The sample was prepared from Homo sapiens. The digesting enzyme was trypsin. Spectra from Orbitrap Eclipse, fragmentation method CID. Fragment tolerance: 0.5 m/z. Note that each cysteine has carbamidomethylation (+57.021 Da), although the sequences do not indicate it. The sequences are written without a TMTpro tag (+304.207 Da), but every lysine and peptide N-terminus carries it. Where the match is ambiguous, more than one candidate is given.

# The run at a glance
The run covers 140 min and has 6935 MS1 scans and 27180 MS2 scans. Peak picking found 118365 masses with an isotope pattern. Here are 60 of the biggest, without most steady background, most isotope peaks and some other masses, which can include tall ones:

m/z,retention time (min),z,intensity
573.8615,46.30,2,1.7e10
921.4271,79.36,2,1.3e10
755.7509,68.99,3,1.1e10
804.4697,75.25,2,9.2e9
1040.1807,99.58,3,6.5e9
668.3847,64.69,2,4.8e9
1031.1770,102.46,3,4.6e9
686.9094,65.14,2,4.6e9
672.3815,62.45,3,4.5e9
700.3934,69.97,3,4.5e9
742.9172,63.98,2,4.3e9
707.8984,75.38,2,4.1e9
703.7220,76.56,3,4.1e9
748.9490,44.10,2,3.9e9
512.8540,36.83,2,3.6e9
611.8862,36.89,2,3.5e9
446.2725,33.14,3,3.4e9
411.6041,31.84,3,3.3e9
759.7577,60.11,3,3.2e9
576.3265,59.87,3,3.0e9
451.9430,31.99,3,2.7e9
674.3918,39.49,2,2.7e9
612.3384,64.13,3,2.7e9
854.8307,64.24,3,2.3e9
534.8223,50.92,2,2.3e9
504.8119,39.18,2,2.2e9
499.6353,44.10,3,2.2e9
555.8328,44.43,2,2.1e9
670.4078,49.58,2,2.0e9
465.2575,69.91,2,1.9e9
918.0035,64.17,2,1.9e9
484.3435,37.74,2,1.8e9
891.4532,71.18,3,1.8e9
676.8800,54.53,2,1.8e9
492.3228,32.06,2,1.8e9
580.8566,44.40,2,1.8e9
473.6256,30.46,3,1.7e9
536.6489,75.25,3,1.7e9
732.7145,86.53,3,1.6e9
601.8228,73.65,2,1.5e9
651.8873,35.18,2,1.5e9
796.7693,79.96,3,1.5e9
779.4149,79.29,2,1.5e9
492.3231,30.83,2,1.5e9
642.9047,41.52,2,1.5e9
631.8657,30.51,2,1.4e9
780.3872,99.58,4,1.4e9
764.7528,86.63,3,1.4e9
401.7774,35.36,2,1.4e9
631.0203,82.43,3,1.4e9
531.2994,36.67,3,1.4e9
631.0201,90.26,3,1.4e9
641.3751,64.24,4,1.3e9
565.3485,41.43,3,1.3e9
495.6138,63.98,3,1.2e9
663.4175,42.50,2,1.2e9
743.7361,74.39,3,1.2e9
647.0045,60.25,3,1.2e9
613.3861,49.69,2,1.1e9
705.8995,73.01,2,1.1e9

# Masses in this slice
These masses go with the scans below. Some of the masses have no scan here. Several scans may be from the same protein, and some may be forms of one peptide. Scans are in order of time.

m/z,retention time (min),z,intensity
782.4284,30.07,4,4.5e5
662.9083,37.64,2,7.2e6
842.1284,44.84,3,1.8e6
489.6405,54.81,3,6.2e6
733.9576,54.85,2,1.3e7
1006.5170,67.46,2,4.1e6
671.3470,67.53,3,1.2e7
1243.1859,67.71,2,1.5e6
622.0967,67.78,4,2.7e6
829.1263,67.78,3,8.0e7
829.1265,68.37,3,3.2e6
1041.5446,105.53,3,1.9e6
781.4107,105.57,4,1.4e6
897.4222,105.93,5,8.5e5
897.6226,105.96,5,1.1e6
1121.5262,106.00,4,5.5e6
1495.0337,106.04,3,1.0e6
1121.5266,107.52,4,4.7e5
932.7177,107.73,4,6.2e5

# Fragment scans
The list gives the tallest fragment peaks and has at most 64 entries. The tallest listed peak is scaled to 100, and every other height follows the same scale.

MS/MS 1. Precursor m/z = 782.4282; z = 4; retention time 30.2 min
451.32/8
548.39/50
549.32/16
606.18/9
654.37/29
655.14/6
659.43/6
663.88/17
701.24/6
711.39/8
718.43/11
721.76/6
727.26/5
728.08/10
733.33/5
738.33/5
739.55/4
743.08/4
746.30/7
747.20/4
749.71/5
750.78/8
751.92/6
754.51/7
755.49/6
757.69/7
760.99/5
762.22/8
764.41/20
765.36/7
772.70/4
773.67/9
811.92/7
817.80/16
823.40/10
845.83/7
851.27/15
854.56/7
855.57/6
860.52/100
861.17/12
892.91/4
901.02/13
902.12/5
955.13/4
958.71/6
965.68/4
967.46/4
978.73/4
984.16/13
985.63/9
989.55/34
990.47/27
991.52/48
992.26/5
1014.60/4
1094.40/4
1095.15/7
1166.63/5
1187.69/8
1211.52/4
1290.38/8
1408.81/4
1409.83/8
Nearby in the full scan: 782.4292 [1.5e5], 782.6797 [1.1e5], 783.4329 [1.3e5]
Peak identities: 451.32 is y1+; 548.39 is y2+; 978.73 is y6+; 1166.63 is y8+; 901.02 is y11++; 958.71 is y12++; 606.18 is b5++; 663.88 is b6++; 654.37 is b9+++; 817.80 is b14+++; 1290.38 is b15++; 860.52 is b15+++; 659.43 is y3-NH3+; 549.32 is y2+ iso1
Sequence: TEKEDDKSDTSSSQQPK
P(correct): 99%
Other contenders: none in contention
Protein: Protein piccolo (PCLO, Q9Y6V0)

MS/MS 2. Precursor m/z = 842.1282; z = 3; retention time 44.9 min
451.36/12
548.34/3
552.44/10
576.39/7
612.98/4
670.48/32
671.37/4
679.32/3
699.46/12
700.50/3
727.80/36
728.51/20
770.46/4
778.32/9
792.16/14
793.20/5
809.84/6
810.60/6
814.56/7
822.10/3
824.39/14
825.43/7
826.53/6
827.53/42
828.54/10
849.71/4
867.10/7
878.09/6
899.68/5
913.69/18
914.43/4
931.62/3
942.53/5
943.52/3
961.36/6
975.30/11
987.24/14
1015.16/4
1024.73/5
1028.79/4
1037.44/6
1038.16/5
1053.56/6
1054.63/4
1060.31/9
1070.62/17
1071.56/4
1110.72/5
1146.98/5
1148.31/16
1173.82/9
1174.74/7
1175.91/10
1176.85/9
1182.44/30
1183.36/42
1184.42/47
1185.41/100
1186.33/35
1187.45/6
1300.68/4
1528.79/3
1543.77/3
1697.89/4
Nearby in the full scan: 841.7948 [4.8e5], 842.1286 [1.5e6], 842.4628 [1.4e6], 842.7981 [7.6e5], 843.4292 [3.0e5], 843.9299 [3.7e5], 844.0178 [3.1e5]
Peak identities: 451.36 is y1+; 552.44 is y2+; 699.46 is y3+; 770.46 is y4+; 827.53 is y5+; 942.53 is y6+; 1070.62 is y7+; 1300.68 is y9+; 867.10 is y10++; 931.62 is y11++; 975.30 is y12++; 1024.73 is y13++; 1060.31 is y14++; 576.39 is b3+; 612.98 is b6++; 670.48 is b7++; 727.80 is b8++; 792.16 is b9++; 1697.89 is b10+; 849.71 is b10++; 878.09 is b11++; 913.69 is b12++; 987.24 is b13++; 1053.56 is y7-NH3+; 548.34 is a3+; 700.50 is y3+ iso1; 828.54 is y5+ iso1; 943.52 is y6+ iso1; 1054.63 is y7-NH3+ iso1; 1071.56 is y7+ iso1
Sequence: TAVSEKDDQDGAFTK
P(correct): 99%
Other contenders: none in contention
Protein: Bleomycin hydrolase (BLMH, Q13867)

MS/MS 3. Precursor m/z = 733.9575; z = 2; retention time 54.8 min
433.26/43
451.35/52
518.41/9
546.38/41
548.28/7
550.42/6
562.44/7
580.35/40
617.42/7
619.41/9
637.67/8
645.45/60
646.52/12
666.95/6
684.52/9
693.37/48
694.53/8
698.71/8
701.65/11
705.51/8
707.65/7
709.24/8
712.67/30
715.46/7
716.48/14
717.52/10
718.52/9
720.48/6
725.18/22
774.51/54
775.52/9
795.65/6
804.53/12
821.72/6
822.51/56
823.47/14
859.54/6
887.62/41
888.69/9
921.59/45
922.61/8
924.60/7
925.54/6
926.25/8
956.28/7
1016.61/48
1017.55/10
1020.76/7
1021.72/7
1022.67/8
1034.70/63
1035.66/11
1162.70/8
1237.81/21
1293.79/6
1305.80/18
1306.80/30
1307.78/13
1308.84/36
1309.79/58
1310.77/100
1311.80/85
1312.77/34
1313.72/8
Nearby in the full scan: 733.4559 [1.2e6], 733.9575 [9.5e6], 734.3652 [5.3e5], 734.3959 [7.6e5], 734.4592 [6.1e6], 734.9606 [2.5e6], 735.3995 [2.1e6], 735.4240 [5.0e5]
Peak identities: 451.35 is y1+; 580.35 is y2+; 693.37 is y3+; 822.51 is y4+; 921.59 is y5+; 1034.70 is y6+; 433.26 is b1+; 546.38 is b2+; 645.45 is b3+; 774.51 is b4+; 887.62 is b5+; 1016.61 is b6+; 562.44 is y2-H2O+; 804.53 is y4-H2O+; 518.41 is a2+; 617.42 is a3+; 859.54 is a5+; 725.18 is precursor-H2O++; 646.52 is b3+ iso1; 694.53 is y3+ iso1; 775.52 is b4+ iso1; 823.47 is y4+ iso1; 888.69 is b5+ iso1; 922.61 is y5+ iso1; 1017.55 is b6+ iso1; 1035.66 is y6+ iso1
Sequence: QLVEIEK
P(correct): 95%
Other contenders: none in contention
Protein: Haptoglobin (HP, P00738) (or a close relative)

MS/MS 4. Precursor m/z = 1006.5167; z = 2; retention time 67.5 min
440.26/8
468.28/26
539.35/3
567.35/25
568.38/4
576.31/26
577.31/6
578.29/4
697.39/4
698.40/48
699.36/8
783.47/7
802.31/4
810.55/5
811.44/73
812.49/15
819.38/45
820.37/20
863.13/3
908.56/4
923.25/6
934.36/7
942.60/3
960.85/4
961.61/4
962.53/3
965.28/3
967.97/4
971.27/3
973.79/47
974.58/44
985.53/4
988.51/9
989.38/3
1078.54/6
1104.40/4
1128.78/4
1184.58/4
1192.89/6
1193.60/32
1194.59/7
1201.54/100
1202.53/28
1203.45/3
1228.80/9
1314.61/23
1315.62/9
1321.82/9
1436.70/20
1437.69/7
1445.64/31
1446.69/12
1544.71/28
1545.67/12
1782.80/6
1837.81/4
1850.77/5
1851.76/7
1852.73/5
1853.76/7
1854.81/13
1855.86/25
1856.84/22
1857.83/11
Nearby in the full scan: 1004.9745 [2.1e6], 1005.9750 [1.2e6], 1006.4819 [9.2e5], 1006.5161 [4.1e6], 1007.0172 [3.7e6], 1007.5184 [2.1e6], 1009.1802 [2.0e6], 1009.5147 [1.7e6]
Peak identities: 576.31 is y4+; 819.38 is y6+; 934.36 is y7+; 1104.40 is y9+; 1201.54 is y10+; 1314.61 is y11+; 1445.64 is y12+; 1544.71 is y13+; 468.28 is b1+; 567.35 is b2+; 698.40 is b3+; 811.44 is b4+; 908.56 is b5+; 1078.54 is b7+; 1193.60 is b8+; 1321.82 is b9+; 1436.70 is b10+; 1837.81 is b13+; 802.31 is y6-NH3+; 1184.58 is y10-NH3+; 440.26 is a1+; 539.35 is a2+; 783.47 is a4+; 568.38 is b2+ iso1; 577.31 is y4+ iso1; 699.36 is b3+ iso1; 812.49 is b4+ iso1; 820.37 is y6+ iso1; 1194.59 is b8+ iso1; 1202.53 is y10+ iso1; 1315.62 is y11+ iso1; 1437.69 is b10+ iso1; 1446.69 is y12+ iso1; 1545.67 is y13+ iso1
Sequence: YVMLPVADQDQCIR
P(correct): 99%
Other contenders: none in contention
Protein: Haptoglobin (HP, P00738)

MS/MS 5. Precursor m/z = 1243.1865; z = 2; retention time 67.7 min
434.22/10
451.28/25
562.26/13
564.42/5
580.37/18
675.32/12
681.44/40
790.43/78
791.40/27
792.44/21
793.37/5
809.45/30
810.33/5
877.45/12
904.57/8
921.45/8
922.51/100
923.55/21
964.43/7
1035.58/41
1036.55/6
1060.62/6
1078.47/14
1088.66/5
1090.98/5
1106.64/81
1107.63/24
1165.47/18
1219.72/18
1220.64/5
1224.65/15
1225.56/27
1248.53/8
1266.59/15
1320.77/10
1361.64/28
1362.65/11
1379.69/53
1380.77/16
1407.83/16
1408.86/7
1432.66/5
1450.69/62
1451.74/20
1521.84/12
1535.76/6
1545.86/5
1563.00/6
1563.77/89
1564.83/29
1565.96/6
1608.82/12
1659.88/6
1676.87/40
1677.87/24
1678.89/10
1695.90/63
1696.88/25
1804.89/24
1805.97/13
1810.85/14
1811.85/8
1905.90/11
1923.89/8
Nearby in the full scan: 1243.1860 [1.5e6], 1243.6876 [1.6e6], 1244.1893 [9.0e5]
Peak identities: 451.28 is y1+; 580.37 is y2+; 681.44 is y3+; 809.45 is y4+; 922.51 is y5+; 1035.58 is y6+; 1106.64 is y7+; 1219.72 is y8+; 1320.77 is y9+; 1407.83 is y10+; 1521.84 is y11+; 1608.82 is y12+; 1695.90 is y13+; 1810.85 is y14+; 1923.89 is y15+; 434.22 is b1+; 562.26 is b2+; 675.32 is b3+; 790.43 is b4+; 877.45 is b5+; 964.43 is b6+; 1078.47 is b7+; 1165.47 is b8+; 1266.59 is b9+; 1379.69 is b10+; 1450.69 is b11+; 1563.77 is b12+; 1676.87 is b13+; 1804.89 is b14+; 1905.90 is b15+; 904.57 is y5-H2O+; 1088.66 is y7-H2O+; 1060.62 is b7-H2O+; 1248.53 is b9-H2O+; 1361.64 is b10-H2O+; 1432.66 is b11-H2O+; 1545.86 is b12-H2O+; 1659.88 is b13-NH3+; 1535.76 is a12+; 810.33 is y4+ iso1; 923.55 is y5+ iso1; 1036.55 is y6+ iso1; 1107.63 is y7+ iso1; 1220.64 is y8+ iso1; 1380.77 is b10+ iso1; 1408.86 is y10+ iso1; 1451.74 is b11+ iso1; 1564.83 is b12+ iso1; 1696.88 is y13+ iso1; 1805.97 is b14+ iso1; 1811.85 is y14+ iso1
Sequence: EQLDSSNSTIAILQTEK
P(correct): 99%
Other contenders: none in contention
Protein: General vesicular transport factor p115 (USO1, O60763)

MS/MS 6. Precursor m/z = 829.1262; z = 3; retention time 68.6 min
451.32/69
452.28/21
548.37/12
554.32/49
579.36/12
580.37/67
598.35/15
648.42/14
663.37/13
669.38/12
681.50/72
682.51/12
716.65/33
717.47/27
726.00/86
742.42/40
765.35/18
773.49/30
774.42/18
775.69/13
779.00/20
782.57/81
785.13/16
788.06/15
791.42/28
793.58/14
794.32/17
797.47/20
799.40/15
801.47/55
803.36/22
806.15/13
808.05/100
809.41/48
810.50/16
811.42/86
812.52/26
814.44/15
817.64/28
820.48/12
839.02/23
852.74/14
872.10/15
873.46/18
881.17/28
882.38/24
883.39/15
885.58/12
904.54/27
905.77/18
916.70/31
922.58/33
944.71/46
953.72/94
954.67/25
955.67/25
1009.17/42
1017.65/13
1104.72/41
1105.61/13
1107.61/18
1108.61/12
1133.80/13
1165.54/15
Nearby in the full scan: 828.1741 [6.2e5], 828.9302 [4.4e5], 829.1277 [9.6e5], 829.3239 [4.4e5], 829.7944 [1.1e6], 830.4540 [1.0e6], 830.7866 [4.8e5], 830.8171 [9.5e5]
The same neutral mass as scan 5, in a different charge state. The peaks in common include that scan's b8+, y1+, y2+, y3+, y4+ and y5+.
Peak identities: 451.32 is y1+; 580.37 is y2+; 681.50 is y3+; 809.41 is y4+; 922.58 is y5+; 1165.54 is b8+; 726.00 is b11++; 782.57 is b12++; 839.02 is b13++; 953.72 is b15++; 663.37 is y3-H2O+; 791.42 is y4-H2O+; 904.54 is y5-H2O+; 944.71 is b15-H2O++; 1009.17 is b16-H2O++; 773.49 is b12-H2O++ or b4-NH3+; 1017.65 is y6-H2O+ or y16-H2O++; 452.28 is y1+ iso1; 682.51 is y3+ iso1; 810.50 is y4+ iso1
Sequence: EQLDSSNSTIAILQTEK
P(correct): 99%
Other contenders: none in contention
Protein: General vesicular transport factor p115 (USO1, O60763)

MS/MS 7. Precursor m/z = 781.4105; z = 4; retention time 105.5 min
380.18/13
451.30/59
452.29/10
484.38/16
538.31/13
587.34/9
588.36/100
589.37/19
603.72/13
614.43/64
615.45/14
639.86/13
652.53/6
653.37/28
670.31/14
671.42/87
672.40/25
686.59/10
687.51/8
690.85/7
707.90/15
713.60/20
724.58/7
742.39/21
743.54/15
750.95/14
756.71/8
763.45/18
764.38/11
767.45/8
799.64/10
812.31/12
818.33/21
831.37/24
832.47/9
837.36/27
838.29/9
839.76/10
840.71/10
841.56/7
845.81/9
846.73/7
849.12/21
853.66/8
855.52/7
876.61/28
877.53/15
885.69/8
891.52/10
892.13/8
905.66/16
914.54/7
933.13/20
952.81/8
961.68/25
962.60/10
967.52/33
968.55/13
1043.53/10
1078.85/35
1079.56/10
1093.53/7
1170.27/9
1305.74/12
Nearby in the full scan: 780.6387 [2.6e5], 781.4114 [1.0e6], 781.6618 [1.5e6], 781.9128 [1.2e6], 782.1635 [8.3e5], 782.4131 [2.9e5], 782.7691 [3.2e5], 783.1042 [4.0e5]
Peak identities: 451.30 is y1+; 614.43 is y2+; 671.42 is y3+; 855.52 is y5+; 763.45 is y11++; 1078.85 is y17++; 588.36 is b3+; 742.39 is b5+; 967.52 is b7+; 799.64 is b13++; 849.12 is b14++; 905.66 is b15++; 1170.27 is b20++; 653.37 is y3-H2O+; 767.45 is y4-NH3+; 452.29 is y1+ iso1; 589.37 is b3+ iso1; 615.45 is y2+ iso1; 672.40 is y3+ iso1; 968.55 is b7+ iso1
Sequence: GPEPGPQPTMEGDVLDTLEALGYK
P(correct): 90%
Other contenders: none in contention
Protein: Protein FAM98B (FAM98B, Q52LJ0)

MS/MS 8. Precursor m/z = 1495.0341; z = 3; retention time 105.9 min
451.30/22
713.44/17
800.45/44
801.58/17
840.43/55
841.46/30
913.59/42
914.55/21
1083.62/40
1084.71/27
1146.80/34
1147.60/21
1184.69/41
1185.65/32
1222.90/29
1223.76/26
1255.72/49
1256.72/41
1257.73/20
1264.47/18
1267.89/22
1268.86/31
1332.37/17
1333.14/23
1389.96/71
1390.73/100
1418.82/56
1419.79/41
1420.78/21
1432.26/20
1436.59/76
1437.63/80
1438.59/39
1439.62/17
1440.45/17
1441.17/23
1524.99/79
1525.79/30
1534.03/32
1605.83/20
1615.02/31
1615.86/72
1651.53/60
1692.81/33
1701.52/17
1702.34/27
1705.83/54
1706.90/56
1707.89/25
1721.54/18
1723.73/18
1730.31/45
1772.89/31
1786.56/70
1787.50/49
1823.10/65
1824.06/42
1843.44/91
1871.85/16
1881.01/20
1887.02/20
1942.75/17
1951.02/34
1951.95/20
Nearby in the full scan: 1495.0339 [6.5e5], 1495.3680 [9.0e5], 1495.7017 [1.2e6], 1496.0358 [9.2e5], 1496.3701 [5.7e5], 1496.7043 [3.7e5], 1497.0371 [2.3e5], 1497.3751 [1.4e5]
Peak identities: 451.30 is y1+; 713.44 is y3+; 800.45 is y4+; 913.59 is y5+; 1083.62 is y7+; 1184.69 is y8+; 1255.72 is y9+; 1418.82 is y10+; 1705.83 is y12+; 1222.90 is y18++; 840.43 is b4+; 1264.47 is b7+; 1436.59 is b9+; 1146.80 is b18++; 1267.89 is b20++; 1332.37 is b21++; 1389.96 is b22++; 1615.02 is b25++; 1605.83 is b25-H2O++; 801.58 is y4+ iso1; 841.46 is b4+ iso1; 914.55 is y5+ iso1; 1084.71 is y7+ iso1; 1185.65 is y8+ iso1; 1256.72 is y9+ iso1; 1419.79 is y10+ iso1; 1437.63 is b9+ iso1; 1706.90 is y12+ iso1
Sequence: YQEDTCYGDAGSAFAVHDLEEDTWYATGILSFDK
P(correct): 99%
Other contenders: none in contention
Protein: Haptoglobin (HP, P00738)

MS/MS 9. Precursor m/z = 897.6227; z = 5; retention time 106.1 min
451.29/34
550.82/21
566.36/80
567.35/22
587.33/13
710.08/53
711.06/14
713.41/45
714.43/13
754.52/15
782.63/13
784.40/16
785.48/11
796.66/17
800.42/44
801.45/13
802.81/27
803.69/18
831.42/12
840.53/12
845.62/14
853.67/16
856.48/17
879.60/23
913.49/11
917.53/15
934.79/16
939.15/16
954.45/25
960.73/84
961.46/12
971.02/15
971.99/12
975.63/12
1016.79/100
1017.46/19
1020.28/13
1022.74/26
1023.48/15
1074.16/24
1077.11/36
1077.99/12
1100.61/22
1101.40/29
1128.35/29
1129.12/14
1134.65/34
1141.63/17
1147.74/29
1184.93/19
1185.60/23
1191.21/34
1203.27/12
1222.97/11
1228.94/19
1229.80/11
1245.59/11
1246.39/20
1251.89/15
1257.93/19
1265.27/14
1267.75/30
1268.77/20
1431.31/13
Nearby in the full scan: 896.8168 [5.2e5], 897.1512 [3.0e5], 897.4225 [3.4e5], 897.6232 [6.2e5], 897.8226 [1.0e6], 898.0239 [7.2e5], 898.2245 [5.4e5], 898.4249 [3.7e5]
Peak identities: 451.29 is y1+; 566.36 is y2+; 713.41 is y3+; 800.42 is y4+; 913.49 is y5+; 710.08 is y10++; 853.67 is y12++; 975.63 is y14++; 1016.79 is y25+++; 1074.16 is y27+++; 840.53 is b4+; 1101.40 is b6+; 1203.27 is b19++; 1267.75 is b20++; 567.35 is y2+ iso1; 714.43 is y3+ iso1; 801.45 is y4+ iso1
Sequence: YQEDTCYGDAGSAFAVHDLEEDTWYATGILSFDK as its M+1 isotope
P(correct): 90%
Other contenders: none in contention
Protein: Haptoglobin (HP, P00738)

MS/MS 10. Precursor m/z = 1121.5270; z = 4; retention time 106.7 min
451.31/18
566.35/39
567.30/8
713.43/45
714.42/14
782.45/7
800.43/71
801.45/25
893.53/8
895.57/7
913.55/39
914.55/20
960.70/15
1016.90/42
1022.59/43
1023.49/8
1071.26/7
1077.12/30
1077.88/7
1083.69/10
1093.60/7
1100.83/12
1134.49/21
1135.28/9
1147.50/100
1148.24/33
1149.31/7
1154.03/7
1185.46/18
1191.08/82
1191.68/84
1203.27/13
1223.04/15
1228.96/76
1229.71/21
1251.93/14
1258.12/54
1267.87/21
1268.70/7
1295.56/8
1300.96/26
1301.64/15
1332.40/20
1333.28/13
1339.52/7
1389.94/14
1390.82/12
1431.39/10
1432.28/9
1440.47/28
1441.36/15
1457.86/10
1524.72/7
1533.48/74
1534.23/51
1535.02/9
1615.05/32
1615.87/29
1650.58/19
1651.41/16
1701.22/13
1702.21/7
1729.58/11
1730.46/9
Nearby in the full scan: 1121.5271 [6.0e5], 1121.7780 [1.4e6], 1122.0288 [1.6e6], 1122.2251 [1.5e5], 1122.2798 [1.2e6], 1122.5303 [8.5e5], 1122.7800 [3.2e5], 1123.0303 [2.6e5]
The same neutral mass as scan 8, in a different charge state. The peaks in common include that scan's b22++, b25++, y1+, y3+, y4+, y5+, y7+ and y18++.
Peak identities: 451.31 is y1+; 566.35 is y2+; 713.43 is y3+; 800.43 is y4+; 913.55 is y5+; 1083.69 is y7+; 1154.03 is y17++; 1223.04 is y18++; 1016.90 is y25+++; 1339.52 is y33+++; 1203.27 is b19++; 1267.87 is b20++; 1332.40 is b21++; 1389.94 is b22++; 1440.47 is b23++; 1533.48 is b24++; 1615.05 is b25++; 1650.58 is b26++; 1701.22 is b27++; 1729.58 is b28++; 782.45 is y4-H2O+; 895.57 is y5-H2O+; 1431.39 is b23-H2O++; 567.30 is y2+ iso1; 714.42 is y3+ iso1; 801.45 is y4+ iso1; 914.55 is y5+ iso1
Sequence: YQEDTCYGDAGSAFAVHDLEEDTWYATGILSFDK
P(correct): 99%
Other contenders: none in contention
Protein: Haptoglobin (HP, P00738)

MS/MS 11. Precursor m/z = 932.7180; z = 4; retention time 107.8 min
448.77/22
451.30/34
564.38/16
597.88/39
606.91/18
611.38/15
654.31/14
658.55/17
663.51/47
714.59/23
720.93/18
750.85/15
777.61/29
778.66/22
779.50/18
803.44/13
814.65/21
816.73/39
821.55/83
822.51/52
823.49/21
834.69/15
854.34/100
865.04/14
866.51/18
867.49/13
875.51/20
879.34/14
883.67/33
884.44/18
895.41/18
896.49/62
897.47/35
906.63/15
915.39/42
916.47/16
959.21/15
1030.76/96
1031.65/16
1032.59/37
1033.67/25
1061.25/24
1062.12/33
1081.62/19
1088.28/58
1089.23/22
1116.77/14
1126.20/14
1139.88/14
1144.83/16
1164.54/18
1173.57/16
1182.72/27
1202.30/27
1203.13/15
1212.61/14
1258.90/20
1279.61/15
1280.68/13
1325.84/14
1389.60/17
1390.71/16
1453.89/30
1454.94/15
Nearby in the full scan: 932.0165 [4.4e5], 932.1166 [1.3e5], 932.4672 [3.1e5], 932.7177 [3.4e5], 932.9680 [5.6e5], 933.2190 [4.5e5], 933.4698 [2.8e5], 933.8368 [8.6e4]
Peak identities: 451.30 is y1+; 896.49 is y5+; 448.77 is y5++; 1030.76 is y16++; 1088.28 is y17++; 1144.83 is y18++; 1202.30 is y19++; 1258.90 is y20++; 1212.61 is b9+; 663.51 is b10++; 883.67 is b14++; 879.34 is b6-H2O+ or y5-NH3+
Sequence: GEFSGDDSLLDLDPEDTVFYVGGVPSNFK
P(correct): 90%
Other contenders: none in contention
Protein: Laminin subunit alpha-4 (LAMA4, Q16363)

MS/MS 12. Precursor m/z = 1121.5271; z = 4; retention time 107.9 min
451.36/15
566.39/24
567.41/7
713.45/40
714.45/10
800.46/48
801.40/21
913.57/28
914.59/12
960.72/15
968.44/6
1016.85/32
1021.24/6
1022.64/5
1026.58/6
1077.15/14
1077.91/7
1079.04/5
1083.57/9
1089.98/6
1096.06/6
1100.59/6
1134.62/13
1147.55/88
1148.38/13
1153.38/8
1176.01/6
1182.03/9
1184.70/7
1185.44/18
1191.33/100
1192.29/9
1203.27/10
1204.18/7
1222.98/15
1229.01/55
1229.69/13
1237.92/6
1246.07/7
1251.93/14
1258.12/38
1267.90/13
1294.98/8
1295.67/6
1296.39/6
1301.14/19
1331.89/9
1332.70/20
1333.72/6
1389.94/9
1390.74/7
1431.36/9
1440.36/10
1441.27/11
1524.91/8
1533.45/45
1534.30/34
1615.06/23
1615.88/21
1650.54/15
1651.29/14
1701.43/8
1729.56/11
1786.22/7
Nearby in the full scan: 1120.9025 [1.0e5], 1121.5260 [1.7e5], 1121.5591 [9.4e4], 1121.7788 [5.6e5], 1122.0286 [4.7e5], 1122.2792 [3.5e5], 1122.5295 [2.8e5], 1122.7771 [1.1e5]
Same precursor as scan 10. The peaks in common include scan 10's b28++, y1+, y2+, y3+, y4+, y5+, y18++ and y25+++.
Peak identities: 451.36 is y1+; 566.39 is y2+; 713.45 is y3+; 800.46 is y4+; 913.57 is y5+; 1026.58 is y6+; 1184.70 is y8+; 1222.98 is y18++; 1016.85 is y25+++; 1203.27 is b19++; 1267.90 is b20++; 1389.94 is b22++; 1440.36 is b23++; 1533.45 is b24++; 1615.06 is b25++; 1650.54 is b26++; 1729.56 is b28++; 1431.36 is b23-H2O++; 1083.57 is y7+ or b6-H2O+; 567.41 is y2+ iso1; 714.45 is y3+ iso1; 801.40 is y4+ iso1; 914.59 is y5+ iso1
Sequence: YQEDTCYGDAGSAFAVHDLEEDTWYATGILSFDK
P(correct): 99%
Other contenders: none in contention
Protein: Haptoglobin (HP, P00738)

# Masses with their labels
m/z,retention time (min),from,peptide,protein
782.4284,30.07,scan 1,TEKEDDKSDTSSSQQPK,PCLO
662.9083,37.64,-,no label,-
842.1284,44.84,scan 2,TAVSEKDDQDGAFTK,BLMH
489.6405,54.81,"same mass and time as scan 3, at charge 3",QLVEIEK,HP (or a close relative)
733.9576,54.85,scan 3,QLVEIEK,HP (or a close relative)
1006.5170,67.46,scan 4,YVMLPVADQDQCIR,HP
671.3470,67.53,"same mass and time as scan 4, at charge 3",YVMLPVADQDQCIR,HP
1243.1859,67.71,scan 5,EQLDSSNSTIAILQTEK,USO1
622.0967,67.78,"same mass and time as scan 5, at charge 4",EQLDSSNSTIAILQTEK,USO1
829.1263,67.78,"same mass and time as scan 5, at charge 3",EQLDSSNSTIAILQTEK,USO1
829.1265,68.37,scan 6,EQLDSSNSTIAILQTEK,USO1
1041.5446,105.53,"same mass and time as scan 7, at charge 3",GPEPGPQPTMEGDVLDTLEALGYK,FAM98B
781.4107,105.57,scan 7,GPEPGPQPTMEGDVLDTLEALGYK,FAM98B
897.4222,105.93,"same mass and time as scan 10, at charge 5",YQEDTCYGDAGSAFAVHDLEEDTWYATGILSFDK,HP
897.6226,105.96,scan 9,YQEDTCYGDAGSAFAVHDLEEDTWYATGILSFDK as its M+1 isotope,HP
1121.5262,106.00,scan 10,YQEDTCYGDAGSAFAVHDLEEDTWYATGILSFDK,HP
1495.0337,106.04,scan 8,YQEDTCYGDAGSAFAVHDLEEDTWYATGILSFDK,HP
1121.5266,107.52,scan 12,YQEDTCYGDAGSAFAVHDLEEDTWYATGILSFDK,HP
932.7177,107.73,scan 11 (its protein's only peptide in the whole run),GEFSGDDSLLDLDPEDTVFYVGGVPSNFK,LAMA4 (rests on one peptide)

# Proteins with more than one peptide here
- Scans 3, 4, 8, 9, 10 and 12: 3 peptides of Haptoglobin (HP, P00738). These scans cover residues 229-235, 298-311 and 346-379 of its 406 residues. 1 of the peptides could also come from a close relative.